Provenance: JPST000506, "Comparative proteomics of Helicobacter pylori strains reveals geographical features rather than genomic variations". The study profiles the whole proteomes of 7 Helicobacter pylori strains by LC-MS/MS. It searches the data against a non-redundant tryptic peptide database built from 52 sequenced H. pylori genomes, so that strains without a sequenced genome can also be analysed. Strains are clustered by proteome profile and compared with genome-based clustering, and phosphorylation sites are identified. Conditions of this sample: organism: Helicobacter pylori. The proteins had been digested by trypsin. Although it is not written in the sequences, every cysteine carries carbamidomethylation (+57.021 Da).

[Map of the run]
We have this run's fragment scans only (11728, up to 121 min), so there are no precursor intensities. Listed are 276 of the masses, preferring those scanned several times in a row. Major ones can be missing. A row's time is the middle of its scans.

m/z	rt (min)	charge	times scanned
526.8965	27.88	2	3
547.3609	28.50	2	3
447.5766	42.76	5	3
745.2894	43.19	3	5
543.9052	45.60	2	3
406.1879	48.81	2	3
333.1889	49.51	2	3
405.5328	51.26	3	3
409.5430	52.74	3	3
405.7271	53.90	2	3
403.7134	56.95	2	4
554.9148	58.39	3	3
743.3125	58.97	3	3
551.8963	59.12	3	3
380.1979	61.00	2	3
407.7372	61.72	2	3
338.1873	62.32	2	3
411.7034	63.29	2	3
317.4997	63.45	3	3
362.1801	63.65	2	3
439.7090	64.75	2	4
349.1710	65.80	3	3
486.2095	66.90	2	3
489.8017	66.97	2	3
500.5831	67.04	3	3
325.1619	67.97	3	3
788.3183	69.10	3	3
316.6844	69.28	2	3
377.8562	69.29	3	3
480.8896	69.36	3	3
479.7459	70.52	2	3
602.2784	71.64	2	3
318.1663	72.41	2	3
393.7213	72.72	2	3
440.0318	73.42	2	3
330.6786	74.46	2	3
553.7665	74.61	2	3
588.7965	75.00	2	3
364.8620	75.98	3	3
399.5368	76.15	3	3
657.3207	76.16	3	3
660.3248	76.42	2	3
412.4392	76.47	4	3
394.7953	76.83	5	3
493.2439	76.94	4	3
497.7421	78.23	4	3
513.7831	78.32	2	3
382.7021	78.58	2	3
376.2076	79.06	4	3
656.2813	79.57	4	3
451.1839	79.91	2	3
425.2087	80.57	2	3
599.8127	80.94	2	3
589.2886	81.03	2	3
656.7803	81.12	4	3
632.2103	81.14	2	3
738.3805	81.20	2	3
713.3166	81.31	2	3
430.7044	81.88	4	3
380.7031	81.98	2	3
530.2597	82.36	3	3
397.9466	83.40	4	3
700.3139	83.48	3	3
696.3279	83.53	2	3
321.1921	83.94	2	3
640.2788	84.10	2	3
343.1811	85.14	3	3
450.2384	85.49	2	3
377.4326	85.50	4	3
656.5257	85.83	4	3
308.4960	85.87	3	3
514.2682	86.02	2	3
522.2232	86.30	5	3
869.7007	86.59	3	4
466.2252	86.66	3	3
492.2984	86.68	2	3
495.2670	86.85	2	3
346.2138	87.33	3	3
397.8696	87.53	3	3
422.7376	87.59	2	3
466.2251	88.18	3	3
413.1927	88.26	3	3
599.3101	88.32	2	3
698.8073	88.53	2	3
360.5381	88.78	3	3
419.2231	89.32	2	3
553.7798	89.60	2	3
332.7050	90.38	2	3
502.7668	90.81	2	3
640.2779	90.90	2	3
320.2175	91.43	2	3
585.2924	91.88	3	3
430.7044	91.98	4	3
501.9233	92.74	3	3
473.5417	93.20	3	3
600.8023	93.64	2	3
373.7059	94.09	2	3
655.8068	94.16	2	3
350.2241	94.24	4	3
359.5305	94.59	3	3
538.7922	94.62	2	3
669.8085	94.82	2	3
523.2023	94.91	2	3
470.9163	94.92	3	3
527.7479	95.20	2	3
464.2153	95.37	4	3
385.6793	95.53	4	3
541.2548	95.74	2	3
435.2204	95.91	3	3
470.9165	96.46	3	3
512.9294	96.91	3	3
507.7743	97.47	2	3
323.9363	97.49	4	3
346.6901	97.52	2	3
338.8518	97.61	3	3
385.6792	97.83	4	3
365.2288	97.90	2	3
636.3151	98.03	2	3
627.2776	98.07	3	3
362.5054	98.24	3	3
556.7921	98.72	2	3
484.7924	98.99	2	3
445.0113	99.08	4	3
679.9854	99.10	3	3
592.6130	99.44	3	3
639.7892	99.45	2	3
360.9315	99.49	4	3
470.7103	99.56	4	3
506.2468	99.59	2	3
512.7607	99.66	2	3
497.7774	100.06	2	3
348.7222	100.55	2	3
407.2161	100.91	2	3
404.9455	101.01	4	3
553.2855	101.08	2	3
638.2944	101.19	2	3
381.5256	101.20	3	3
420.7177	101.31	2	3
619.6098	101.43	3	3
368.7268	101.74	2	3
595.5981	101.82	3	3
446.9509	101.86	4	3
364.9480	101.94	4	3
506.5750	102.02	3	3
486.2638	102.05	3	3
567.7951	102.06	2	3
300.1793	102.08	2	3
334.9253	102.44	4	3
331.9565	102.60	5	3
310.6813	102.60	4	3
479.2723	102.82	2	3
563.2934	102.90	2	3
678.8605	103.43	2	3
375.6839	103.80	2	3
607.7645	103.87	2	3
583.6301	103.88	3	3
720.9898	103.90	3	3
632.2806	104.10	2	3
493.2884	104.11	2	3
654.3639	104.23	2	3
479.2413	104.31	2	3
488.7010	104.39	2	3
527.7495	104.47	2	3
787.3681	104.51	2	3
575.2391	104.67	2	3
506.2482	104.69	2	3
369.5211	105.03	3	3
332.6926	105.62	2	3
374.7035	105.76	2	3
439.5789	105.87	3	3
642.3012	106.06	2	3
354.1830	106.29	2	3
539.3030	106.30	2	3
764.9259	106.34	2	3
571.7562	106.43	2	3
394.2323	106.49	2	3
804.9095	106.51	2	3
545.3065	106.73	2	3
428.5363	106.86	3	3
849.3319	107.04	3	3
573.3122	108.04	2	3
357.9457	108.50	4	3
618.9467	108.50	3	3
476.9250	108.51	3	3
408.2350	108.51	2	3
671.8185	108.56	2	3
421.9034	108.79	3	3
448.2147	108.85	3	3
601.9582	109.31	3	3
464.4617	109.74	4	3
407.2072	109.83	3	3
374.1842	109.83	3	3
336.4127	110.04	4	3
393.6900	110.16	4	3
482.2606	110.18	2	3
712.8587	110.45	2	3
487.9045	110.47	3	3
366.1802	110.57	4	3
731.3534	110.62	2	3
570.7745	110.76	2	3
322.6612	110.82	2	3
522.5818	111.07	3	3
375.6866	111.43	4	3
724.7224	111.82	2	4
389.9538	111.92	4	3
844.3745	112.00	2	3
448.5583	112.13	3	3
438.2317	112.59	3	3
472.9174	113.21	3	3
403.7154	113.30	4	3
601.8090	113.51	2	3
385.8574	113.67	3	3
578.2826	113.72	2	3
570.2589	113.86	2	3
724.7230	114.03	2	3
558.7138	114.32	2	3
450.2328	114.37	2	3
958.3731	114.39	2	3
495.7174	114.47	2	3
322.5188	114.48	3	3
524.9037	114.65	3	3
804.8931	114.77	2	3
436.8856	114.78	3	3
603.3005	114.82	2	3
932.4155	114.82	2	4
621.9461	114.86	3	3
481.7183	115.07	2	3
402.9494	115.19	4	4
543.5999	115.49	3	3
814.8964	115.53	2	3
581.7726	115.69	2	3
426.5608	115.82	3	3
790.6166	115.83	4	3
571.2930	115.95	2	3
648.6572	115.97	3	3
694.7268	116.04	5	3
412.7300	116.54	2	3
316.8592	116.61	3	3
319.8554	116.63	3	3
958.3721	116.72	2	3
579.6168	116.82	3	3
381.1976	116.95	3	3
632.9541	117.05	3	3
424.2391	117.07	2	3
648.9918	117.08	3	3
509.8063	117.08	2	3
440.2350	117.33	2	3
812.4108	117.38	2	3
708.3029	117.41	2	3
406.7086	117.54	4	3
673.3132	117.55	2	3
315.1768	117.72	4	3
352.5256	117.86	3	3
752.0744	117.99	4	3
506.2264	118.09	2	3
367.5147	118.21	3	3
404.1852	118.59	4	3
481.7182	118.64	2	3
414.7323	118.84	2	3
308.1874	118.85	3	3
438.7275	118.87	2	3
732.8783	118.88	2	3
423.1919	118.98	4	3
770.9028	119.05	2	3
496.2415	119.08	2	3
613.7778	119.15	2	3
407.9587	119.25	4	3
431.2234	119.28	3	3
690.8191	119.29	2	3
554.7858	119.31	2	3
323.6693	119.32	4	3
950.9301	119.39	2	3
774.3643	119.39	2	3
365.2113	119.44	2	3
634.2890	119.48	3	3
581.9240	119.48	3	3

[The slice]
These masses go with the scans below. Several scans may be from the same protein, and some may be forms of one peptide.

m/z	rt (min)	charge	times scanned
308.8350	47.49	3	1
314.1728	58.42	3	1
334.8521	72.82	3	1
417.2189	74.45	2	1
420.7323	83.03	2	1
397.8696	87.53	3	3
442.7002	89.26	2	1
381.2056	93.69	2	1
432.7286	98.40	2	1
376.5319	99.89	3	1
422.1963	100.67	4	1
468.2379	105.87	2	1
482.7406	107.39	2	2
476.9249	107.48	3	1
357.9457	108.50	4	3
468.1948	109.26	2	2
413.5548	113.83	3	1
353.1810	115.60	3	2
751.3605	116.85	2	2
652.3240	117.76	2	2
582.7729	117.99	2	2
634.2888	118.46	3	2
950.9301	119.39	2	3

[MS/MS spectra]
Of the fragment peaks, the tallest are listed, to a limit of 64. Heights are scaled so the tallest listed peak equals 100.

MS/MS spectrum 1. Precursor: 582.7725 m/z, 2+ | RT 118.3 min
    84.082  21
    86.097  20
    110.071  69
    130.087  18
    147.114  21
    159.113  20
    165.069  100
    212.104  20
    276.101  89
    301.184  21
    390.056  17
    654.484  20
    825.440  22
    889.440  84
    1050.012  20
Interpretation: M(ox)QPGSSIM(ox)PGK - fairly high, 85%
Protein: Aspartate ammonia-lyase (aspA, P56149)
Peaks accounted for:
    84.082  21 <immonium K-NH3>
    86.097  20 <immonium L/I>
    110.071  69 <?>
    130.087  18 <y1-NH3>
    147.114  21 <y1>
    159.113  20 <?>
    165.069  100 <?>
    212.104  20 <b2-CH4SO>
    276.101  89 <b2>
    301.184  21 <y3>
    390.056  17 <?>
    654.484  20 <?>
    825.440  22 <?>
    889.440  84 <y9>
    1050.012  20 <?>

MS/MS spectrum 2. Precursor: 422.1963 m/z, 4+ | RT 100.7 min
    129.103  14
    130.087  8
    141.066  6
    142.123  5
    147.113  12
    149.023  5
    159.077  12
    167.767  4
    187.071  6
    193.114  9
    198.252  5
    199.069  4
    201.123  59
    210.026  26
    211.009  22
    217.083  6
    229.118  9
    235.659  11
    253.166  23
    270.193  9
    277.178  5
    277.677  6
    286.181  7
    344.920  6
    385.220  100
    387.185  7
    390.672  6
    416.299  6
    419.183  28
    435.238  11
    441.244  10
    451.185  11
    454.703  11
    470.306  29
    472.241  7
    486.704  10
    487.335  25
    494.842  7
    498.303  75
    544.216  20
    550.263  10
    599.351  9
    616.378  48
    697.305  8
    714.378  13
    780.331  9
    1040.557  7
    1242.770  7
Interpretation: LRDLTDAGM(ox)M(ox)DCKK - high, 99%
Protein: Elongation factor Ts (tsf, A0A7Z6SQA8)
Peaks accounted for:
    129.103  14 <y1-H2O>
    130.087  8 <y1-NH3>
    141.066  6 <?>
    142.123  5 <?>
    147.113  12 <y1>
    149.023  5 <?>
    159.077  12 <internal DA-CO>
    167.767  4 <?>
    187.071  6 <internal DA>
    193.114  9 <b3²⁺>
    198.252  5 <?>
    199.069  4 <internal TD-H2O>
    201.123  59 <internal DL-CO>
    210.026  26 <?>
    211.009  22 <?>
    217.083  6 <internal TD>
    229.118  9 <internal DL>
    235.659  11 <?>
    253.166  23 <b2-NH3>
    270.193  9 <b2>
    277.178  5 <?>
    277.677  6 <?>
    286.181  7 <?>
    344.920  6 <?>
    385.220  100 <b3>
    387.185  7 <?>
    390.672  6 <?>
    416.299  6 <?>
    419.183  28 <y7-CH4SO²⁺>
    435.238  11 <y3>
    441.244  10 <?>
    451.185  11 <y7²⁺>
    454.703  11 <y8-CH4SO²⁺>
    470.306  29 <a4>
    472.241  7 <?>
    486.704  10 <y8²⁺>
    487.335  25 <?>
    494.842  7 <?>
    498.303  75 <b4>
    544.216  20 <y9²⁺>
    550.263  10 <y4>
    599.351  9 <b5>
    616.378  48 <?>
    697.305  8 <y5>
    714.378  13 <b6>
    780.331  9 <?>
    1040.557  7 <?>
    1242.770  7 <?>

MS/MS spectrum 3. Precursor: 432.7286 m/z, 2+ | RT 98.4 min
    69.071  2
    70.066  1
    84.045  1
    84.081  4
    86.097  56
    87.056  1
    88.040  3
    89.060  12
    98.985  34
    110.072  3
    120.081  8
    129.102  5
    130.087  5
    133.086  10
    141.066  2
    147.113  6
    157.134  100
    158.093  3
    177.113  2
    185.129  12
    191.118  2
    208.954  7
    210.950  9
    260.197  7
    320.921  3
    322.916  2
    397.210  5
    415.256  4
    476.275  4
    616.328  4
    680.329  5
Interpretation: AIGM(ox)SELK - high, 99%
Protein: Elongation factor P (efp, P56004)
Peaks accounted for:
    69.071  2 <?>
    70.066  1 <?>
    84.045  1 <immonium E-H2O>
    84.081  4 <immonium K-NH3>
    86.097  56 <immonium L/I>
    87.056  1 <?>
    88.040  3 <?>
    89.060  12 <?>
    98.985  34 <?>
    110.072  3 <?>
    120.081  8 <?>
    129.102  5 <y1-H2O>
    130.087  5 <y1-NH3>
    133.086  10 <?>
    141.066  2 <?>
    147.113  6 <y1>
    157.134  100 <a2>
    158.093  3 <?>
    177.113  2 <?>
    185.129  12 <b2>
    191.118  2 <?>
    208.954  7 <?>
    210.950  9 <?>
    260.197  7 <y2>
    320.921  3 <?>
    322.916  2 <?>
    397.210  5 <y7²⁺>
    415.256  4 <?>
    476.275  4 <y4>
    616.328  4 <y6-CH4SO>
    680.329  5 <y6>

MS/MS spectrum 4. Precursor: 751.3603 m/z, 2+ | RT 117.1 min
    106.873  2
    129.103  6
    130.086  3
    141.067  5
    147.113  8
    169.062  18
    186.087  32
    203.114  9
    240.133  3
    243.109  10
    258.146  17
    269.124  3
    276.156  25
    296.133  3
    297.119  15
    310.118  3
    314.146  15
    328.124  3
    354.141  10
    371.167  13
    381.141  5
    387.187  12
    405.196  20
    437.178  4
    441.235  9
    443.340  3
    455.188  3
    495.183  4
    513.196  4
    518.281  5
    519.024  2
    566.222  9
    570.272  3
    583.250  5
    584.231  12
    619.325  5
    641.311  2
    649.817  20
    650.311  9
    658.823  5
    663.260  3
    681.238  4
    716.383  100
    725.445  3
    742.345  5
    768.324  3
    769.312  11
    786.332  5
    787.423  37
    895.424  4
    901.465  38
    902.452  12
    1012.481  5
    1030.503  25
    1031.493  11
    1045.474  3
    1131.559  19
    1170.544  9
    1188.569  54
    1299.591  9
Interpretation: ANQGTENAPTLEEK - high, 99%
Protein: Plasminogen-binding protein PgbA (pgbA, Q9ZLW8)
Peaks accounted for:
    106.873  2 <?>
    129.103  6 <y1-H2O>
    130.086  3 <y1-NH3>
    141.067  5 <?>
    147.113  8 <y1>
    169.062  18 <b2-NH3>
    186.087  32 <b2>
    203.114  9 <?>
    240.133  3 <?>
    243.109  10 <internal NQ>
    258.146  17 <y2-H2O>
    269.124  3 <?>
    276.156  25 <y2>
    296.133  3 <b3-H2O>
    297.119  15 <b3-NH3>
    310.118  3 <?>
    314.146  15 <b3>
    328.124  3 <?>
    354.141  10 <b4-NH3>
    371.167  13 <b4>
    381.141  5 <?>
    387.187  12 <y3-H2O>
    405.196  20 <y3>
    437.178  4 <?>
    441.235  9 <internal PTLE>
    443.340  3 <?>
    455.188  3 <b5-NH3>
    495.183  4 <?>
    513.196  4 <?>
    518.281  5 <y4>
    519.024  2 <?>
    566.222  9 <?>
    570.272  3 <?>
    583.250  5 <b6-H2O>
    584.231  12 <b6-NH3>
    619.325  5 <y5>
    641.311  2 <?>
    649.817  20 <y12-H2O²⁺>
    650.311  9 <y12-NH3²⁺>
    658.823  5 <y12²⁺>
    663.260  3 <?>
    681.238  4 <?>
    716.383  100 <y6>
    725.445  3 <?>
    742.345  5 <precursor-H2O²⁺>
    768.324  3 <b8-H2O>
    769.312  11 <b8-NH3>
    786.332  5 <b8>
    787.423  37 <y7>
    895.424  4 <?>
    901.465  38 <y8>
    902.452  12 <?>
    1012.481  5 <y9-H2O>
    1030.503  25 <y9>
    1031.493  11 <?>
    1045.474  3 <?>
    1131.559  19 <y10>
    1170.544  9 <y11-H2O>
    1188.569  54 <y11>
    1299.591  9 <y12-NH3>

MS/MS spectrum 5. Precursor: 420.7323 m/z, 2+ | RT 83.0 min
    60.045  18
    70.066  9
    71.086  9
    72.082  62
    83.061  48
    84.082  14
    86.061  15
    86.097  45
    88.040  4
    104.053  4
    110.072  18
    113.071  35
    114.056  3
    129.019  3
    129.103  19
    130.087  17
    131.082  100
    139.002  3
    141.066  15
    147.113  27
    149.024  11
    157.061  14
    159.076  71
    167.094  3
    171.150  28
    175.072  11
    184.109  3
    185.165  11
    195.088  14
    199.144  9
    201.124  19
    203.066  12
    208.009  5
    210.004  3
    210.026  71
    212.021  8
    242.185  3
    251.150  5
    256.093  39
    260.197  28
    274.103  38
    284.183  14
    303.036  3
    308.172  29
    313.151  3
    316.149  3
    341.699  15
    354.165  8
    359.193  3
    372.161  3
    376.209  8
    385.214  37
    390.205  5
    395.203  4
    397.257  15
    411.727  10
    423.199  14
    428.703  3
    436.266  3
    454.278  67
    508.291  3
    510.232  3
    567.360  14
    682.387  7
Interpretation: ASDLGHLK - high, 99%
Protein: Biotin carboxyl carrier protein of acetyl-CoA carboxylase (AA973_04810, A0A1A9H927)
Peaks accounted for:
    60.045  18 <immonium S>
    70.066  9 <?>
    71.086  9 <?>
    72.082  62 <?>
    83.061  48 <?>
    84.082  14 <immonium K-NH3>
    86.061  15 <?>
    86.097  45 <immonium L/I>
    88.040  4 <immonium D>
    104.053  4 <?>
    110.072  18 <immonium H>
    113.071  35 <?>
    114.056  3 <?>
    129.019  3 <?>
    129.103  19 <y1-H2O>
    130.087  17 <y1-NH3>
    131.082  100 <a2>
    139.002  3 <?>
    141.066  15 <b2-H2O>
    147.113  27 <y1>
    149.024  11 <?>
    157.061  14 <?>
    159.076  71 <b2>
    167.094  3 <internal GH-CO>
    171.150  28 <?>
    175.072  11 <internal SD-CO>
    184.109  3 <?>
    185.165  11 <?>
    195.088  14 <internal GH>
    199.144  9 <?>
    201.124  19 <?>
    203.066  12 <internal SD>
    208.009  5 <?>
    210.004  3 <?>
    210.026  71 <?>
    212.021  8 <?>
    242.185  3 <y2-H2O>
    251.150  5 <internal HL>
    256.093  39 <b3-H2O>
    260.197  28 <y2>
    274.103  38 <b3>
    284.183  14 <y5²⁺>
    303.036  3 <?>
    308.172  29 <internal LGH>
    313.151  3 <?>
    316.149  3 <internal SDL>
    341.699  15 <y6²⁺>
    354.165  8 <?>
    359.193  3 <?>
    372.161  3 <?>
    376.209  8 <y7-H2O²⁺>
    385.214  37 <y7²⁺>
    390.205  5 <?>
    395.203  4 <?>
    397.257  15 <y3>
    411.727  10 <precursor-H2O²⁺>
    423.199  14 <internal DLGH>
    428.703  3 <?>
    436.266  3 <y4-H2O>
    454.278  67 <y4>
    508.291  3 <?>
    510.232  3 <?>
    567.360  14 <y5>
    682.387  7 <y6>

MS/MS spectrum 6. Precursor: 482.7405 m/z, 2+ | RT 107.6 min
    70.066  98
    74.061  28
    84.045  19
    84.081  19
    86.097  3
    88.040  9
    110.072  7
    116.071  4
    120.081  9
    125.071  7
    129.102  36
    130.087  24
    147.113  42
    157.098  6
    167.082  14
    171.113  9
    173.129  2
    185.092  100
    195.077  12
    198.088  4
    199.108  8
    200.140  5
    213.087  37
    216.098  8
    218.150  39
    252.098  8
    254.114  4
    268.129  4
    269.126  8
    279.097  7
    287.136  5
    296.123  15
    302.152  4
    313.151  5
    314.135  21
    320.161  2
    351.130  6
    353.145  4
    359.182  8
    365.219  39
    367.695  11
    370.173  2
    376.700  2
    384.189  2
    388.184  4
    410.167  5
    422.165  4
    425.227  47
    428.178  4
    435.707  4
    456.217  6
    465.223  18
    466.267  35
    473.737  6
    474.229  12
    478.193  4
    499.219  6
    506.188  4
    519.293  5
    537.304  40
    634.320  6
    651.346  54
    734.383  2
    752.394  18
Interpretation: DPTNATFAK - high, 99%
Protein: a variant or close relative of Aconitate hydratase B (acnB, P56418)
Peaks accounted for:
    70.066  98 <immonium P>
    74.061  28 <immonium T>
    84.045  19 <?>
    84.081  19 <immonium K-NH3>
    86.097  3 <?>
    88.040  9 <a1>
    110.072  7 <?>
    116.071  4 <?>
    120.081  9 <immonium F>
    125.071  7 <?>
    129.102  36 <y1-H2O>
    130.087  24 <y1-NH3>
    147.113  42 <y1>
    157.098  6 <?>
    167.082  14 <?>
    171.113  9 <internal PT-CO>
    173.129  2 <?>
    185.092  100 <a2>
    195.077  12 <b2-H2O>
    198.088  4 <internal TN-H2O>
    199.108  8 <internal PT>
    200.140  5 <y2-H2O>
    213.087  37 <b2>
    216.098  8 <internal TN>
    218.150  39 <y2>
    252.098  8 <?>
    254.114  4 <?>
    268.129  4 <?>
    269.126  8 <internal TNA-H2O>
    279.097  7 <?>
    287.136  5 <internal TNA>
    296.123  15 <b3-H2O>
    302.152  4 <internal ATF-H2O>
    313.151  5 <internal PTN>
    314.135  21 <b3>
    320.161  2 <internal ATF>
    351.130  6 <?>
    353.145  4 <?>
    359.182  8 <?>
    365.219  39 <y3>
    367.695  11 <y7-H2O²⁺>
    370.173  2 <?>
    376.700  2 <y7²⁺>
    384.189  2 <internal PTNA>
    388.184  4 <internal TNAT>
    410.167  5 <b4-H2O>
    422.165  4 <?>
    425.227  47 <y8²⁺>
    428.178  4 <b4>
    435.707  4 <?>
    456.217  6 <?>
    465.223  18 <?>
    466.267  35 <y4>
    473.737  6 <precursor-H2O²⁺>
    474.229  12 <precursor-NH3²⁺>
    478.193  4 <?>
    499.219  6 <b5>
    506.188  4 <?>
    519.293  5 <y5-H2O>
    537.304  40 <y5>
    634.320  6 <y6-NH3>
    651.346  54 <y6>
    734.383  2 <y7-H2O>
    752.394  18 <y7>

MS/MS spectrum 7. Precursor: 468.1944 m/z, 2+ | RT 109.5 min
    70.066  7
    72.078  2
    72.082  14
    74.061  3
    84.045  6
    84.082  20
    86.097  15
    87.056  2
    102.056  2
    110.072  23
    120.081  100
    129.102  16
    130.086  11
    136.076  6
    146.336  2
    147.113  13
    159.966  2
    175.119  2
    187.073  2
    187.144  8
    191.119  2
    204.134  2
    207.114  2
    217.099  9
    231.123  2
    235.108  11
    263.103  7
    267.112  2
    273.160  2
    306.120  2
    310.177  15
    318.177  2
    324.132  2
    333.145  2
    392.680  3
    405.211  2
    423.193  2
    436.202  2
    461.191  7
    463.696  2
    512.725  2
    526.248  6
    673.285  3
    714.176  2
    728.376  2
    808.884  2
Interpretation: FDM(ox)SEYK - fairly high, 95%
Protein: Chaperone protein ClpB (B0X64_00595, A0A4Y4XP72)
Peaks accounted for:
    70.066  7 <?>
    72.078  2 <?>
    72.082  14 <?>
    74.061  3 <?>
    84.045  6 <immonium E-H2O>
    84.082  20 <immonium K-NH3>
    86.097  15 <?>
    87.056  2 <?>
    102.056  2 <immonium E>
    110.072  23 <?>
    120.081  100 <immonium F>
    129.102  16 <y1-H2O>
    130.086  11 <y1-NH3>
    136.076  6 <immonium Y>
    146.336  2 <?>
    147.113  13 <y1>
    159.966  2 <?>
    175.119  2 <?>
    187.073  2 <?>
    187.144  8 <?>
    191.119  2 <?>
    204.134  2 <?>
    207.114  2 <?>
    217.099  9 <?>
    231.123  2 <?>
    235.108  11 <a2>
    263.103  7 <b2>
    267.112  2 <?>
    273.160  2 <?>
    306.120  2 <?>
    310.177  15 <y2>
    318.177  2 <?>
    324.132  2 <?>
    333.145  2 <?>
    392.680  3 <?>
    405.211  2 <?>
    423.193  2 <?>
    436.202  2 <?>
    461.191  7 <?>
    463.696  2 <?>
    512.725  2 <?>
    526.248  6 <y4>
    673.285  3 <y5>
    714.176  2 <?>
    728.376  2 <?>
    808.884  2 <?>
Further peaks fit a co-eluting peptide: HEGHFGFNASNGK (3+, m/z 467.88): y2 204.134, y3 318.177, b3 324.132, y4 405.211, b4 461.191

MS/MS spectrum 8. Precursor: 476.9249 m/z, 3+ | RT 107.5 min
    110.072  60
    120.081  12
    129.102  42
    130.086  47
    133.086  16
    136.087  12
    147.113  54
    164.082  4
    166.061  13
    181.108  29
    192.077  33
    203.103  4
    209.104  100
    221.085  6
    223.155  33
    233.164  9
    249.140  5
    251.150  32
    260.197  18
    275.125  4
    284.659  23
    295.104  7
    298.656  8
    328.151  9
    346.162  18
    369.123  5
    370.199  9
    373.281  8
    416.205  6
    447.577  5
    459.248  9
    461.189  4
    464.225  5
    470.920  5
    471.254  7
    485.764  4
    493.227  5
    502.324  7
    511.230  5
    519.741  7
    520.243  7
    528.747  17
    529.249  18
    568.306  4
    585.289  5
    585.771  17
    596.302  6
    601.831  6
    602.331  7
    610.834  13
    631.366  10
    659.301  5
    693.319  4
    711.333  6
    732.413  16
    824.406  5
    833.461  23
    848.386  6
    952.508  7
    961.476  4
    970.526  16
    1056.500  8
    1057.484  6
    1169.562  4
Interpretation: AHHIHTTEELLK - high, 99%
Protein: Elongation factor Ts (tsf, A0A7Z6SQA8)
Peaks accounted for:
    110.072  60 <immonium H>
    120.081  12 <?>
    129.102  42 <y1-H2O>
    130.086  47 <y1-NH3>
    133.086  16 <?>
    136.087  12 <?>
    147.113  54 <y1>
    164.082  4 <?>
    166.061  13 <?>
    181.108  29 <a2>
    192.077  33 <?>
    203.103  4 <internal TT>
    209.104  100 <b2>
    221.085  6 <?>
    223.155  33 <internal HI-CO>
    233.164  9 <?>
    249.140  5 <?>
    251.150  32 <internal HI>
    260.197  18 <y2>
    275.125  4 <internal HH>
    284.659  23 <?>
    295.104  7 <?>
    298.656  8 <b5²⁺>
    328.151  9 <b3-H2O>
    346.162  18 <b3>
    369.123  5 <?>
    370.199  9 <?>
    373.281  8 <y3>
    416.205  6 <?>
    447.577  5 <?>
    459.248  9 <b4>
    461.189  4 <internal TTEE>
    464.225  5 <b8²⁺>
    470.920  5 <precursor-H2O³⁺>
    471.254  7 <precursor-H2O³⁺ isotope>
    485.764  4 <y8²⁺>
    493.227  5 <?>
    502.324  7 <y4>
    511.230  5 <?>
    519.741  7 <b9-H2O²⁺>
    520.243  7 <b9-H2O²⁺ isotope>
    528.747  17 <b9²⁺>
    529.249  18 <b9²⁺ isotope>
    568.306  4 <a5>
    585.289  5 <b10²⁺>
    585.771  17 <?>
    596.302  6 <b5>
    601.831  6 <y10-H2O²⁺>
    602.331  7 <y10-H2O²⁺ isotope>
    610.834  13 <y10²⁺>
    631.366  10 <y5>
    659.301  5 <?>
    693.319  4 <?>
    711.333  6 <?>
    732.413  16 <y6>
    824.406  5 <?>
    833.461  23 <y7>
    848.386  6 <?>
    952.508  7 <y8-H2O>
    961.476  4 <?>
    970.526  16 <y8>
    1056.500  8 <?>
    1057.484  6 <?>
    1169.562  4 <b10>

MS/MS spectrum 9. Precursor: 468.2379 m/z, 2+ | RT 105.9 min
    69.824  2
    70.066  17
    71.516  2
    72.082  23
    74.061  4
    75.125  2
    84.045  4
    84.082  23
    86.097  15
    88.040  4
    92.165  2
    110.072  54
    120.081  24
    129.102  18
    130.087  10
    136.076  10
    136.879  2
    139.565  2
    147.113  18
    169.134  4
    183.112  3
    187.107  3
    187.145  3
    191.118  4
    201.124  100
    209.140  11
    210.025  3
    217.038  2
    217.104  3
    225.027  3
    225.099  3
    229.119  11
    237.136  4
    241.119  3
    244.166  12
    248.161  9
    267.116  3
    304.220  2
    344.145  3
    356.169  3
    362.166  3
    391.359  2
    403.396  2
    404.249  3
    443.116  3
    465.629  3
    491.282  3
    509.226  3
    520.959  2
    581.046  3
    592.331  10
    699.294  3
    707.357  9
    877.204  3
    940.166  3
Interpretation: DLDTSGVTK - high, 99%
Protein: a variant or close relative of Plasminogen-binding protein PgbA (pgbA, Q9ZLW8)
Peaks accounted for:
    69.824  2 <?>
    70.066  17 <?>
    71.516  2 <?>
    72.082  23 <immonium V>
    74.061  4 <immonium T>
    75.125  2 <?>
    84.045  4 <?>
    84.082  23 <immonium K-NH3>
    86.097  15 <immonium L/I>
    88.040  4 <a1>
    92.165  2 <?>
    110.072  54 <?>
    120.081  24 <?>
    129.102  18 <y1-H2O>
    130.087  10 <y1-NH3>
    136.076  10 <?>
    136.879  2 <?>
    139.565  2 <?>
    147.113  18 <y1>
    169.134  4 <?>
    183.112  3 <?>
    187.107  3 <?>
    187.145  3 <?>
    191.118  4 <?>
    201.124  100 <a2>
    209.140  11 <?>
    210.025  3 <?>
    217.038  2 <?>
    217.104  3 <?>
    225.027  3 <?>
    225.099  3 <?>
    229.119  11 <b2>
    237.136  4 <?>
    241.119  3 <?>
    244.166  12 <?>
    248.161  9 <y2>
    267.116  3 <?>
    304.220  2 <?>
    344.145  3 <b3>
    356.169  3 <?>
    362.166  3 <?>
    391.359  2 <?>
    403.396  2 <?>
    404.249  3 <y4>
    443.116  3 <?>
    465.629  3 <?>
    491.282  3 <y5>
    509.226  3 <?>
    520.959  2 <?>
    581.046  3 <?>
    592.331  10 <y6>
    699.294  3 <?>
    707.357  9 <y7>
    877.204  3 <?>
    940.166  3 <?>

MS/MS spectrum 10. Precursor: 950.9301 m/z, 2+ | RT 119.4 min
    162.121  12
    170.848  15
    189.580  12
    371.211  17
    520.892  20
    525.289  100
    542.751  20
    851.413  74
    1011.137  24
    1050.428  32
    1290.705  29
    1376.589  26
Interpretation: KGEYQFCHPNDHVNR - low, 60%
Protein: Aspartate ammonia-lyase (aspA, P56149), if the peptide is right
Peaks accounted for:
    162.121  12 <?>
    170.848  15 <?>
    189.580  12 <?>
    371.211  17 <y3-NH3>
    520.892  20 <?>
    525.289  100 <y4>
    542.751  20 <?>
    851.413  74 <y7>
    1011.137  24 <?>
    1050.428  32 <b8>
    1290.705  29 <?>
    1376.589  26 <b11>

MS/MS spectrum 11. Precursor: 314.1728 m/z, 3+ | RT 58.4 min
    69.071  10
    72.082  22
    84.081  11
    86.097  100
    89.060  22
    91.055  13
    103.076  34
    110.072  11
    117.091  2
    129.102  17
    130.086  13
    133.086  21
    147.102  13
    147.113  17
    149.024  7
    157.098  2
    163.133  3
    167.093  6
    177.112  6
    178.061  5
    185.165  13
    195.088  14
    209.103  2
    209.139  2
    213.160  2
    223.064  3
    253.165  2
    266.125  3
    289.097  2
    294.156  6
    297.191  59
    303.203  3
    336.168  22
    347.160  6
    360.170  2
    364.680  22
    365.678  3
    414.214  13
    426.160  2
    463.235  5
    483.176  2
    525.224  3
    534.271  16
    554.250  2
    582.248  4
Interpretation: IVGHACGVK - high, 99%
Protein: Aconitate hydratase B (acnB, P56418)
Peaks accounted for:
    69.071  10 <?>
    72.082  22 <immonium V>
    84.081  11 <immonium K-NH3>
    86.097  100 <immonium L/I>
    89.060  22 <?>
    91.055  13 <?>
    103.076  34 <?>
    110.072  11 <immonium H>
    117.091  2 <?>
    129.102  17 <y1-H2O>
    130.086  13 <y1-NH3>
    133.086  21 <?>
    147.102  13 <?>
    147.113  17 <y1>
    149.024  7 <?>
    157.098  2 <internal VG>
    163.133  3 <?>
    167.093  6 <internal GH-CO>
    177.112  6 <?>
    178.061  5 <?>
    185.165  13 <a2>
    195.088  14 <internal GH>
    209.103  2 <internal HA>
    209.139  2 <?>
    213.160  2 <b2>
    223.064  3 <?>
    253.165  2 <?>
    266.125  3 <internal GHA>
    289.097  2 <internal ACG>
    294.156  6 <internal VGH>
    297.191  59 <?>
    303.203  3 <y3>
    336.168  22 <y6²⁺>
    347.160  6 <?>
    360.170  2 <?>
    364.680  22 <y7²⁺>
    365.678  3 <?>
    414.214  13 <y8²⁺>
    426.160  2 <?>
    463.235  5 <y4>
    483.176  2 <?>
    525.224  3 <?>
    534.271  16 <y5>
    554.250  2 <?>
    582.248  4 <?>

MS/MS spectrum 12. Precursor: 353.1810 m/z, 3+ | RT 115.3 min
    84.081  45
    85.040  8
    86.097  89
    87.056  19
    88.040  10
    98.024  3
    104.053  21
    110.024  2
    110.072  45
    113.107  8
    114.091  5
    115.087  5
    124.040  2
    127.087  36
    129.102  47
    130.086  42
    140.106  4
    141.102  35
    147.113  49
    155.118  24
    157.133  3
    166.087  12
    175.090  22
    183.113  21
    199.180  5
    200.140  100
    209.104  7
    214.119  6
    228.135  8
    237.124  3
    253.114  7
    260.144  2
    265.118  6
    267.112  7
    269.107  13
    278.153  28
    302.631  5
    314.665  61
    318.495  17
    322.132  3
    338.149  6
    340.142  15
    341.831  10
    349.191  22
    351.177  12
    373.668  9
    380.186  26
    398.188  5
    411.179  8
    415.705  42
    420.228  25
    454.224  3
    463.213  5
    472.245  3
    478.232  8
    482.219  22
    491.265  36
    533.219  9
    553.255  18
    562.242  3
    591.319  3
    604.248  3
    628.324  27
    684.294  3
Interpretation: NIAMHAAAMK - high, 99%
Protein: Elongation factor Ts (tsf, A0A7Z6SQA8)
Peaks accounted for:
    84.081  45 <immonium K-NH3>
    85.040  8 <?>
    86.097  89 <immonium L/I>
    87.056  19 <a1>
    88.040  10 <?>
    98.024  3 <?>
    104.053  21 <immonium M>
    110.024  2 <?>
    110.072  45 <immonium H>
    113.107  8 <?>
    114.091  5 <?>
    115.087  5 <?>
    124.040  2 <?>
    127.087  36 <?>
    129.102  47 <y1-H2O>
    130.086  42 <y1-NH3>
    140.106  4 <?>
    141.102  35 <?>
    147.113  49 <y1>
    155.118  24 <?>
    157.133  3 <?>
    166.087  12 <?>
    175.090  22 <?>
    183.113  21 <?>
    199.180  5 <?>
    200.140  100 <a2>
    209.104  7 <internal HA>
    214.119  6 <internal AAA>
    228.135  8 <b2>
    237.124  3 <?>
    253.114  7 <?>
    260.144  2 <y2-H2O>
    265.118  6 <?>
    267.112  7 <?>
    269.107  13 <internal MH>
    278.153  28 <y2>
    302.631  5 <?>
    314.665  61 <y6²⁺>
    318.495  17 <?>
    322.132  3 <?>
    338.149  6 <?>
    340.142  15 <internal AMH>
    341.831  10 <?>
    349.191  22 <y3>
    351.177  12 <internal HAAA>
    373.668  9 <?>
    380.186  26 <y7²⁺>
    398.188  5 <?>
    411.179  8 <internal AMHA>
    415.705  42 <y8²⁺>
    420.228  25 <y4>
    454.224  3 <?>
    463.213  5 <?>
    472.245  3 <y9²⁺>
    478.232  8 <?>
    482.219  22 <?>
    491.265  36 <y5>
    533.219  9 <?>
    553.255  18 <?>
    562.242  3 <?>
    591.319  3 <?>
    604.248  3 <?>
    628.324  27 <y6>
    684.294  3 <?>

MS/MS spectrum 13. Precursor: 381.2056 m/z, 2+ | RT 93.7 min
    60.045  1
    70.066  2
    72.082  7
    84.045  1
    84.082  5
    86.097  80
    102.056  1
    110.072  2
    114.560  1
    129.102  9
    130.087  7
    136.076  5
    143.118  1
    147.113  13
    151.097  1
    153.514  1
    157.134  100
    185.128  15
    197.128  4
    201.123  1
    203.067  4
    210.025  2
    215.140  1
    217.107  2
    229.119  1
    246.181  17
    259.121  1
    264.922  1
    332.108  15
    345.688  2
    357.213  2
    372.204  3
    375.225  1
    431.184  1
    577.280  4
Interpretation: ALSDEVK - fairly high, 95%
Protein: 36 kDa antigen (HP_1488, P94851)
Peaks accounted for:
    60.045  1 <immonium S>
    70.066  2 <?>
    72.082  7 <immonium V>
    84.045  1 <immonium E-H2O>
    84.082  5 <immonium K-NH3>
    86.097  80 <immonium L/I>
    102.056  1 <immonium E>
    110.072  2 <?>
    114.560  1 <?>
    129.102  9 <y1-H2O>
    130.087  7 <y1-NH3>
    136.076  5 <?>
    143.118  1 <?>
    147.113  13 <y1>
    151.097  1 <?>
    153.514  1 <?>
    157.134  100 <a2>
    185.128  15 <b2>
    197.128  4 <?>
    201.123  1 <internal LS>
    203.067  4 <internal SD>
    210.025  2 <?>
    215.140  1 <?>
    217.107  2 <?>
    229.119  1 <internal EV>
    246.181  17 <y2>
    259.121  1 <?>
    264.922  1 <?>
    332.108  15 <internal SDE>
    345.688  2 <y6²⁺>
    357.213  2 <y3-H2O>
    372.204  3 <precursor-H2O²⁺>
    375.225  1 <y3>
    431.184  1 <?>
    577.280  4 <y5>

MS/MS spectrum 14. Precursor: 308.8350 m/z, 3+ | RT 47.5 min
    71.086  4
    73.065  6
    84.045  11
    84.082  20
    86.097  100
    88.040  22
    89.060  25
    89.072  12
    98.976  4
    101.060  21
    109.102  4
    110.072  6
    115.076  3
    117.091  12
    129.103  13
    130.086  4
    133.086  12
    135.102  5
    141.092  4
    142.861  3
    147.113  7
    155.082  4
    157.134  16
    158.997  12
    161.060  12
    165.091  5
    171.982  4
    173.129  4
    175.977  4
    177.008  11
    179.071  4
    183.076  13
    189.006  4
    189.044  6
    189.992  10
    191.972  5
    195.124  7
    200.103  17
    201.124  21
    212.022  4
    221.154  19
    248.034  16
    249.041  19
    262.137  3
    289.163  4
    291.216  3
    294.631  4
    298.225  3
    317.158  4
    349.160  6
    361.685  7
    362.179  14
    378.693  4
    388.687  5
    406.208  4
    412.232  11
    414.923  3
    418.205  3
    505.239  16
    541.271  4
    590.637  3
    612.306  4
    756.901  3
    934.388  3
Interpretation: LAQAEAGHK - high, 99%
Protein: 36 kDa antigen (HP_1488, P94851) (or a close relative)
Peaks accounted for:
    71.086  4 <?>
    73.065  6 <?>
    84.045  11 <immonium E-H2O>
    84.082  20 <immonium K-NH3>
    86.097  100 <immonium L/I>
    88.040  22 <?>
    89.060  25 <?>
    89.072  12 <?>
    98.976  4 <?>
    101.060  21 <?>
    109.102  4 <?>
    110.072  6 <immonium H>
    115.076  3 <?>
    117.091  12 <?>
    129.103  13 <y1-H2O>
    130.086  4 <y1-NH3>
    133.086  12 <?>
    135.102  5 <?>
    141.092  4 <?>
    142.861  3 <?>
    147.113  7 <y1>
    155.082  4 <?>
    157.134  16 <a2>
    158.997  12 <?>
    161.060  12 <?>
    165.091  5 <?>
    171.982  4 <?>
    173.129  4 <?>
    175.977  4 <?>
    177.008  11 <?>
    179.071  4 <?>
    183.076  13 <?>
    189.006  4 <?>
    189.044  6 <?>
    189.992  10 <?>
    191.972  5 <?>
    195.124  7 <?>
    200.103  17 <?>
    201.124  21 <?>
    212.022  4 <?>
    221.154  19 <?>
    248.034  16 <?>
    249.041  19 <?>
    262.137  3 <y5-H2O²⁺>
    289.163  4 <?>
    291.216  3 <?>
    294.631  4 <?>
    298.225  3 <?>
    317.158  4 <?>
    349.160  6 <?>
    361.685  7 <y7-H2O²⁺>
    362.179  14 <y7-NH3²⁺>
    378.693  4 <?>
    388.687  5 <?>
    406.208  4 <y8²⁺>
    412.232  11 <y4>
    414.923  3 <?>
    418.205  3 <?>
    505.239  16 <?>
    541.271  4 <y5>
    590.637  3 <?>
    612.306  4 <y6>
    756.901  3 <?>
    934.388  3 <?>

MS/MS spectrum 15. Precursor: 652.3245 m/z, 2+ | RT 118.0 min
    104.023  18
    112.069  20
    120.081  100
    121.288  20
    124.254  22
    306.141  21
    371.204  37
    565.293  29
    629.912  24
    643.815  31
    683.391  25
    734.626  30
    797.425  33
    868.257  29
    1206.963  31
Interpretation: SSFGQNALQHSK - fairly high, 90%
Protein: Ribonuclease Y (rny, O25455)
Peaks accounted for:
    104.023  18 <?>
    112.069  20 <?>
    120.081  100 <immonium F>
    121.288  20 <?>
    124.254  22 <?>
    306.141  21 <?>
    371.204  37 <y3>
    565.293  29 <y10²⁺>
    629.912  24 <?>
    643.815  31 <precursor-NH3²⁺>
    683.391  25 <y6>
    734.626  30 <?>
    797.425  33 <y7>
    868.257  29 <?>
    1206.963  31 <?>

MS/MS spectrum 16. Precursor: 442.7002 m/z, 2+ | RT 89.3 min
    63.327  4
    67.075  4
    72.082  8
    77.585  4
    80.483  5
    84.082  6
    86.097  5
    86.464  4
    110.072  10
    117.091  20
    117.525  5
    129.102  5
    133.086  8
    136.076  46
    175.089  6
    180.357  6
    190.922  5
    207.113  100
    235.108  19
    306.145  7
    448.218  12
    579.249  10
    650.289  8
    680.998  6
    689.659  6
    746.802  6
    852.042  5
Interpretation: AYAMESGR - fairly high, 90%
Protein: Ribonuclease Y (rny, O25455)
Peaks accounted for:
    63.327  4 <?>
    67.075  4 <?>
    72.082  8 <?>
    77.585  4 <?>
    80.483  5 <?>
    84.082  6 <?>
    86.097  5 <?>
    86.464  4 <?>
    110.072  10 <?>
    117.091  20 <?>
    117.525  5 <?>
    129.102  5 <?>
    133.086  8 <?>
    136.076  46 <immonium Y>
    175.089  6 <?>
    180.357  6 <?>
    190.922  5 <?>
    207.113  100 <a2>
    235.108  19 <b2>
    306.145  7 <b3>
    448.218  12 <y4>
    579.249  10 <y5>
    650.289  8 <y6>
    680.998  6 <?>
    689.659  6 <?>
    746.802  6 <?>
    852.042  5 <?>

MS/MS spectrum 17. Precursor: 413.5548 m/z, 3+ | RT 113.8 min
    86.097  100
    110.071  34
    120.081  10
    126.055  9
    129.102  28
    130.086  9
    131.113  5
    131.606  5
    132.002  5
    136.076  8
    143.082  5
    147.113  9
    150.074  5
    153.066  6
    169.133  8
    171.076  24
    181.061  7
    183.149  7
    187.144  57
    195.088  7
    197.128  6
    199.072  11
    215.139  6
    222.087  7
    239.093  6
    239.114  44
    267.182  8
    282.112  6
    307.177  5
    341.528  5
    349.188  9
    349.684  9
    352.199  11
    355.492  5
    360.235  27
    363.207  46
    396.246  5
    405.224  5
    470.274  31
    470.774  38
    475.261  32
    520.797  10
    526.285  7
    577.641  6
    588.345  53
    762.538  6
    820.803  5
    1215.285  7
Interpretation: (pyro)-QSTITHIDGRK - high, 99%
Protein: Large ribosomal subunit protein uL18 (rplR, P56043)
Peaks accounted for:
    86.097  100 <immonium L/I>
    110.071  34 <immonium H>
    120.081  10 <?>
    126.055  9 <?>
    129.102  28 <y1-H2O>
    130.086  9 <y1-NH3>
    131.113  5 <?>
    131.606  5 <?>
    132.002  5 <?>
    136.076  8 <?>
    143.082  5 <?>
    147.113  9 <y1>
    150.074  5 <?>
    153.066  6 <?>
    169.133  8 <?>
    171.076  24 <a2>
    181.061  7 <b2-H2O>
    183.149  7 <?>
    187.144  57 <internal TI-CO>
    195.088  7 <?>
    197.128  6 <internal TI-H2O>
    199.072  11 <b2>
    215.139  6 <internal TI>
    222.087  7 <?>
    239.093  6 <?>
    239.114  44 <internal TH>
    267.182  8 <?>
    282.112  6 <b3-H2O>
    307.177  5 <?>
    341.528  5 <?>
    349.188  9 <?>
    349.684  9 <?>
    352.199  11 <internal ITH>
    355.492  5 <?>
    360.235  27 <y3>
    363.207  46 <y6²⁺>
    396.246  5 <?>
    405.224  5 <?>
    470.274  31 <y8²⁺>
    470.774  38 <?>
    475.261  32 <y4>
    520.797  10 <y9²⁺>
    526.285  7 <?>
    577.641  6 <?>
    588.345  53 <y5>
    762.538  6 <?>
    820.803  5 <?>
    1215.285  7 <?>

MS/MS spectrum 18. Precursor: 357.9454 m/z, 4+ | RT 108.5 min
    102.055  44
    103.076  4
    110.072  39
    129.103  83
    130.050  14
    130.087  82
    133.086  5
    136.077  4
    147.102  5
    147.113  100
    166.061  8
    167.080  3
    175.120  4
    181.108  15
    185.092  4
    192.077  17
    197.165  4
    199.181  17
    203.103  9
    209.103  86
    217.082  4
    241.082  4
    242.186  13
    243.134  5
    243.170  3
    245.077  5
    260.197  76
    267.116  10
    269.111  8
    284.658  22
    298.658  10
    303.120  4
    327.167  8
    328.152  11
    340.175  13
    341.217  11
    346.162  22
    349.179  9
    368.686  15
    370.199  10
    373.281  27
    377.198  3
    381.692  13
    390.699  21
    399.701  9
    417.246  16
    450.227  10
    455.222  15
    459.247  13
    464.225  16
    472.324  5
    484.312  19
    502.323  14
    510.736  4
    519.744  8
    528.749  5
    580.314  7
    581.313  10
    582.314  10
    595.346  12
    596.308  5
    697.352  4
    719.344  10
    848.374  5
The same neutral mass as scan 8, in a different charge state. Shared peaks include scan 8's b5, b5²⁺, b8²⁺, b9²⁺, y1, y2, y3 and y4.
Interpretation: AHHIHTTEELLK - high, 99%
Protein: Elongation factor Ts (tsf, A0A7Z6SQA8)
Peaks accounted for:
    102.055  44 <immonium E>
    103.076  4 <?>
    110.072  39 <immonium H>
    129.103  83 <y1-H2O>
    130.050  14 <?>
    130.087  82 <y1-NH3>
    133.086  5 <?>
    136.077  4 <?>
    147.102  5 <?>
    147.113  100 <y1>
    166.061  8 <?>
    167.080  3 <?>
    175.120  4 <?>
    181.108  15 <a2>
    185.092  4 <internal TT-H2O>
    192.077  17 <?>
    197.165  4 <?>
    199.181  17 <?>
    203.103  9 <internal TT>
    209.103  86 <b2>
    217.082  4 <?>
    241.082  4 <?>
    242.186  13 <y2-H2O>
    243.134  5 <internal EL>
    243.170  3 <y2-NH3>
    245.077  5 <?>
    260.197  76 <y2>
    267.116  10 <?>
    269.111  8 <?>
    284.658  22 <?>
    298.658  10 <b5²⁺>
    303.120  4 <?>
    327.167  8 <?>
    328.152  11 <b3-H2O>
    340.175  13 <b6-H2O²⁺>
    341.217  11 <?>
    346.162  22 <b3>
    349.179  9 <b6²⁺>
    368.686  15 <?>
    370.199  10 <?>
    373.281  27 <y3>
    377.198  3 <?>
    381.692  13 <?>
    390.699  21 <b7-H2O²⁺>
    399.701  9 <b7²⁺>
    417.246  16 <?>
    450.227  10 <?>
    455.222  15 <b8-H2O²⁺>
    459.247  13 <b4>
    464.225  16 <b8²⁺>
    472.324  5 <?>
    484.312  19 <y4-H2O>
    502.323  14 <y4>
    510.736  4 <?>
    519.744  8 <b9-H2O²⁺>
    528.749  5 <b9²⁺>
    580.314  7 <?>
    581.313  10 <?>
    582.314  10 <?>
    595.346  12 <?>
    596.308  5 <b5>
    697.352  4 <b6>
    719.344  10 <?>
    848.374  5 <?>

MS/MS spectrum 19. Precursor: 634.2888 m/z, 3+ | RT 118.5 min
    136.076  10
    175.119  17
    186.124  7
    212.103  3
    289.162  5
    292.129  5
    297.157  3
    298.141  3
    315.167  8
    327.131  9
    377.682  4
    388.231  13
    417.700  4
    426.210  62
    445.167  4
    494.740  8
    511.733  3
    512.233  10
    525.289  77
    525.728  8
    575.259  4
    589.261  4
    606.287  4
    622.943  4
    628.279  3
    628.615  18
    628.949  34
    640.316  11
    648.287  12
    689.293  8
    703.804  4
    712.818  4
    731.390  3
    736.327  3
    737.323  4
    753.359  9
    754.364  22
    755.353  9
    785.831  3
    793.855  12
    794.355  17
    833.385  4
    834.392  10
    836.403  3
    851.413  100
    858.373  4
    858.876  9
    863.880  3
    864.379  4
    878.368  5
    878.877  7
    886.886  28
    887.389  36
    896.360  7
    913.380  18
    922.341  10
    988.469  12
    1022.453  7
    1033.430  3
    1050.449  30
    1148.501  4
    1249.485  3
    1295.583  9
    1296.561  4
Interpretation: KGEYQFCHPNDHVNR - high, 99%
Protein: Aspartate ammonia-lyase (aspA, P56149)
Peaks accounted for:
    136.076  10 <immonium Y>
    175.119  17 <y1>
    186.124  7 <b2>
    212.103  3 <internal PN>
    289.162  5 <y2>
    292.129  5 <internal YQ>
    297.157  3 <b3-H2O>
    298.141  3 <b3-NH3>
    315.167  8 <b3>
    327.131  9 <internal PND>
    377.682  4 <y6²⁺>
    388.231  13 <y3>
    417.700  4 <y7-NH3²⁺>
    426.210  62 <y7²⁺>
    445.167  4 <internal FCH>
    494.740  8 <y8²⁺>
    511.733  3 <?>
    512.233  10 <?>
    525.289  77 <y4>
    525.728  8 <b8²⁺>
    575.259  4 <?>
    589.261  4 <b5-NH3>
    606.287  4 <b5>
    622.943  4 <?>
    628.279  3 <precursor-H2O³⁺>
    628.615  18 <precursor-NH3³⁺>
    628.949  34 <precursor-NH3³⁺ isotope>
    640.316  11 <y5>
    648.287  12 <y10²⁺>
    689.293  8 <?>
    703.804  4 <y11-NH3²⁺>
    712.818  4 <?>
    731.390  3 <?>
    736.327  3 <b6-NH3>
    737.323  4 <?>
    753.359  9 <b6>
    754.364  22 <y6>
    755.353  9 <?>
    785.831  3 <?>
    793.855  12 <y12²⁺>
    794.355  17 <y12²⁺ isotope>
    833.385  4 <?>
    834.392  10 <y7-NH3>
    836.403  3 <?>
    851.413  100 <y7>
    858.373  4 <y13²⁺>
    858.876  9 <?>
    863.880  3 <b14²⁺>
    864.379  4 <b14²⁺ isotope>
    878.368  5 <y14-NH3²⁺>
    878.877  7 <y14-NH3²⁺ isotope>
    886.886  28 <y14²⁺>
    887.389  36 <y14²⁺ isotope>
    896.360  7 <b7-NH3>
    913.380  18 <b7>
    922.341  10 <?>
    988.469  12 <y8>
    1022.453  7 <a8>
    1033.430  3 <b8-NH3>
    1050.449  30 <b8>
    1148.501  4 <y9>
    1249.485  3 <?>
    1295.583  9 <y10>
    1296.561  4 <?>

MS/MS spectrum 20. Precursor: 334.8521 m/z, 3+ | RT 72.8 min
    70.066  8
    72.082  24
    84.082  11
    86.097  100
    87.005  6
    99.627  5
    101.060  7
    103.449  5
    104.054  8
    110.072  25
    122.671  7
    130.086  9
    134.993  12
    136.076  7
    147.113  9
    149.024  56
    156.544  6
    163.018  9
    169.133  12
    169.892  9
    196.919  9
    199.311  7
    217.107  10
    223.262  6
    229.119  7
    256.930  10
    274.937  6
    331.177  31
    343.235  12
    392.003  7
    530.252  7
Interpretation: none found

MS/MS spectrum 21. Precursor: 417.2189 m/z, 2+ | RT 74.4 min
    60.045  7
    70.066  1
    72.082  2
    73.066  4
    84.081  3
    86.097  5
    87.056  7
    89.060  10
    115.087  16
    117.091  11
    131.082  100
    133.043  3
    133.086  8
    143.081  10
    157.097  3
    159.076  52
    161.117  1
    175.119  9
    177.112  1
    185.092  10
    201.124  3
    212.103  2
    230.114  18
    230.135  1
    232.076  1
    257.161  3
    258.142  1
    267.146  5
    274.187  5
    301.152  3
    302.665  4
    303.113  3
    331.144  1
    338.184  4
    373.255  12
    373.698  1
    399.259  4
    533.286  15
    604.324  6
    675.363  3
Interpretation: SAAACVVR - high, 99%
Protein: Aconitate hydratase B (acnB, P56418)
Peaks accounted for:
    60.045  7 <a1>
    70.066  1 <?>
    72.082  2 <immonium V>
    73.066  4 <?>
    84.081  3 <?>
    86.097  5 <?>
    87.056  7 <?>
    89.060  10 <?>
    115.087  16 <internal AA-CO>
    117.091  11 <?>
    131.082  100 <a2>
    133.043  3 <immonium C(cam)>
    133.086  8 <?>
    143.081  10 <internal AA>
    157.097  3 <?>
    159.076  52 <b2>
    161.117  1 <?>
    175.119  9 <y1>
    177.112  1 <?>
    185.092  10 <?>
    201.124  3 <?>
    212.103  2 <b3-H2O>
    230.114  18 <b3>
    230.135  1 <?>
    232.076  1 <internal AC>
    257.161  3 <y2-NH3>
    258.142  1 <?>
    267.146  5 <y4²⁺>
    274.187  5 <y2>
    301.152  3 <b4>
    302.665  4 <y5²⁺>
    303.113  3 <internal AAC>
    331.144  1 <internal ACV>
    338.184  4 <y6²⁺>
    373.255  12 <y3>
    373.698  1 <y7²⁺>
    399.259  4 <?>
    533.286  15 <y4>
    604.324  6 <y5>
    675.363  3 <y6>

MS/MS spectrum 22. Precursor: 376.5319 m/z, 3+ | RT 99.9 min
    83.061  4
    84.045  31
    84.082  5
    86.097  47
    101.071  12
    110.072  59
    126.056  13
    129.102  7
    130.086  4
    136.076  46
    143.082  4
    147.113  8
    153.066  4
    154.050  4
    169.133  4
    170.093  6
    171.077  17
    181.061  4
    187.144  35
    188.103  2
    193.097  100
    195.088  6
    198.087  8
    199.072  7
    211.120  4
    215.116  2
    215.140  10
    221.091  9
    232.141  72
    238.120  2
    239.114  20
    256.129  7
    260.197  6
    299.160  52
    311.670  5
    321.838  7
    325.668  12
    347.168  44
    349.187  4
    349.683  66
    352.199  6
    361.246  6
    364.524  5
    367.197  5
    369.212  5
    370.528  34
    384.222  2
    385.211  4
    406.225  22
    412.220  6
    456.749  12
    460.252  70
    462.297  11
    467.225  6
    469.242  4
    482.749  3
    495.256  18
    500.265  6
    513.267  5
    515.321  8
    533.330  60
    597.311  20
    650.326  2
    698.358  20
Interpretation: QSTITHIDGR - high, 99%
Protein: Large ribosomal subunit protein uL18 (rplR, P56043)
Peaks accounted for:
    83.061  4 <?>
    84.045  31 <immonium Q-NH3>
    84.082  5 <?>
    86.097  47 <immonium L/I>
    101.071  12 <a1>
    110.072  59 <immonium H>
    126.056  13 <?>
    129.102  7 <?>
    130.086  4 <?>
    136.076  46 <?>
    143.082  4 <?>
    147.113  8 <?>
    153.066  4 <?>
    154.050  4 <?>
    169.133  4 <?>
    170.093  6 <?>
    171.077  17 <?>
    181.061  4 <?>
    187.144  35 <internal TI-CO>
    188.103  2 <a2>
    193.097  100 <?>
    195.088  6 <?>
    198.087  8 <b2-H2O>
    199.072  7 <b2-NH3>
    211.120  4 <internal TH-CO>
    215.116  2 <y2-NH3>
    215.140  10 <internal TI>
    221.091  9 <?>
    232.141  72 <y2>
    238.120  2 <?>
    239.114  20 <internal TH>
    256.129  7 <?>
    260.197  6 <?>
    299.160  52 <y5²⁺>
    311.670  5 <?>
    321.838  7 <?>
    325.668  12 <b6-H2O²⁺>
    347.168  44 <y3>
    349.187  4 <?>
    349.683  66 <y6²⁺>
    352.199  6 <internal ITH>
    361.246  6 <?>
    364.524  5 <?>
    367.197  5 <?>
    369.212  5 <?>
    370.528  34 <precursor-H2O³⁺>
    384.222  2 <?>
    385.211  4 <?>
    406.225  22 <y7²⁺>
    412.220  6 <b4-H2O>
    456.749  12 <y8²⁺>
    460.252  70 <y4>
    462.297  11 <?>
    467.225  6 <internal THID>
    469.242  4 <?>
    482.749  3 <?>
    495.256  18 <?>
    500.265  6 <y9²⁺>
    513.267  5 <b5-H2O>
    515.321  8 <?>
    533.330  60 <?>
    597.311  20 <y5>
    650.326  2 <b6-H2O>
    698.358  20 <y6>

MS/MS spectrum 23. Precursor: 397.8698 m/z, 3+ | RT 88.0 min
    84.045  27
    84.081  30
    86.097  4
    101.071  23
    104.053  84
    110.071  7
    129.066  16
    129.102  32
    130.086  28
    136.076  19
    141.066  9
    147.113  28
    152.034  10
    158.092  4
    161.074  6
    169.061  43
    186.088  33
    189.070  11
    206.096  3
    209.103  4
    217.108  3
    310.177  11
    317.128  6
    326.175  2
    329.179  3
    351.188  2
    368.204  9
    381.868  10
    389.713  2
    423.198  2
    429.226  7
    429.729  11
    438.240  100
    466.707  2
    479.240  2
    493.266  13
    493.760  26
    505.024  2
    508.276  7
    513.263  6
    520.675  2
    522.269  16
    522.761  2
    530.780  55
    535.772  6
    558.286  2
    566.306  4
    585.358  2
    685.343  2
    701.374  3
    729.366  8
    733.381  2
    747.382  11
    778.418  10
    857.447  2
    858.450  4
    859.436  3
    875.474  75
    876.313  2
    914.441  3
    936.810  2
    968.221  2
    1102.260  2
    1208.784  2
Interpretation: MGQPNRPTYK - high, 99%
Protein: NAD(P)/FAD-dependent oxidoreductase (HGK51_05540, A0ABD7CDH4)
Peaks accounted for:
    84.045  27 <immonium Q-NH3>
    84.081  30 <immonium K-NH3>
    86.097  4 <?>
    101.071  23 <immonium Q>
    104.053  84 <immonium M>
    110.071  7 <?>
    129.066  16 <?>
    129.102  32 <y1-H2O>
    130.086  28 <y1-NH3>
    136.076  19 <immonium Y>
    141.066  9 <?>
    147.113  28 <y1>
    152.034  10 <?>
    158.092  4 <internal GQ-CO>
    161.074  6 <a2>
    169.061  43 <?>
    186.088  33 <internal GQ>
    189.070  11 <b2>
    206.096  3 <?>
    209.103  4 <?>
    217.108  3 <?>
    310.177  11 <y2>
    317.128  6 <b3>
    326.175  2 <?>
    329.179  3 <?>
    351.188  2 <?>
    368.204  9 <internal PNR>
    381.868  10 <?>
    389.713  2 <y6²⁺>
    423.198  2 <?>
    429.226  7 <?>
    429.729  11 <y7-NH3²⁺>
    438.240  100 <y7²⁺>
    466.707  2 <?>
    479.240  2 <?>
    493.266  13 <y8-H2O²⁺>
    493.760  26 <y8-NH3²⁺>
    505.024  2 <?>
    508.276  7 <y4>
    513.263  6 <?>
    520.675  2 <?>
    522.269  16 <y9-NH3²⁺>
    522.761  2 <?>
    530.780  55 <y9²⁺>
    535.772  6 <?>
    558.286  2 <?>
    566.306  4 <internal PNRPT>
    585.358  2 <?>
    685.343  2 <?>
    701.374  3 <?>
    729.366  8 <internal PNRPTY>
    733.381  2 <?>
    747.382  11 <?>
    778.418  10 <y6>
    857.447  2 <?>
    858.450  4 <y7-NH3>
    859.436  3 <?>
    875.474  75 <y7>
    876.313  2 <?>
    914.441  3 <?>
    936.810  2 <?>
    968.221  2 <?>
    1102.260  2 <?>
    1208.784  2 <?>

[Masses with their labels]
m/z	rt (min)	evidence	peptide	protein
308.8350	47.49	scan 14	LAQAEAGHK	HP_1488 (or a close relative)
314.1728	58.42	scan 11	IVGHACGVK	acnB
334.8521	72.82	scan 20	not assigned	-
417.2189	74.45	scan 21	SAAACVVR	acnB
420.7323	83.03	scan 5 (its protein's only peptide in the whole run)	ASDLGHLK	Biotin carboxyl carrier protein of acetyl-CoA carboxylase (A0A1A9H927) (rests on one peptide)
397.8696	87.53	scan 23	MGQPNRPTYK	NAD(P)/FAD-dependent oxidoreductase (A0ABD7CDH4)
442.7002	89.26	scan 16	AYAMESGR	rny
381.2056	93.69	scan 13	ALSDEVK	HP_1488
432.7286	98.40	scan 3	AIGM(ox)SELK	efp
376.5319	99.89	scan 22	QSTITHIDGR	rplR
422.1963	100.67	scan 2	LRDLTDAGM(ox)M(ox)DCKK	tsf
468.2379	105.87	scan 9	DLDTSGVTK	a variant or close relative of pgbA
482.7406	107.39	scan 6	DPTNATFAK	a variant or close relative of acnB
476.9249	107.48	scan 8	AHHIHTTEELLK	tsf
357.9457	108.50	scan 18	AHHIHTTEELLK	tsf
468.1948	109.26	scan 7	FDM(ox)SEYK	Chaperone protein ClpB (A0A4Y4XP72)
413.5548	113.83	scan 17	(pyro)-QSTITHIDGRK	rplR
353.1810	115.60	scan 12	NIAMHAAAMK	tsf
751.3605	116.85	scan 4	ANQGTENAPTLEEK	pgbA
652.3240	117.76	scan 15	SSFGQNALQHSK	rny
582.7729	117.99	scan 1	M(ox)QPGSSIM(ox)PGK	aspA
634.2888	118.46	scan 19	KGEYQFCHPNDHVNR	aspA
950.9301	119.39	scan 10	KGEYQFCHPNDHVNR (uncertain)	aspA, if the peptide is right

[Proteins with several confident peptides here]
- Scans 1 and 19: 2 peptides of Aspartate ammonia-lyase (aspA, P56149). These scans cover residues 121-135 and 312-322 of its 468 residues. Scan 10 may belong here too.
- Scans 2, 8, 12 and 18: 3 peptides of Elongation factor Ts (tsf, A0A7Z6SQA8). These scans cover residues 12-25, 104-115 and 187-196 of its 355 residues.
- Scans 4 and 9: 2 peptides of Plasminogen-binding protein PgbA (pgbA, Q9ZLW8) or of its close relatives.
- Scans 6, 11 and 21: 3 peptides of Aconitate hydratase B (acnB, P56418) or of its close relatives.
- Scans 13 and 14: 2 peptides of 36 kDa antigen (HP_1488, P94851). These scans cover residues 86-94 and 98-104 of its 329 residues. 1 of the peptides could also come from a close relative.
- Scans 15 and 16: 2 peptides of Ribonuclease Y (rny, O25455). These scans cover residues 336-347 and 467-474 of its 529 residues.
- Scans 17 and 22: 2 peptides of Large ribosomal subunit protein uL18 (rplR, P56043). These scans cover residues 53-63 of its 119 residues.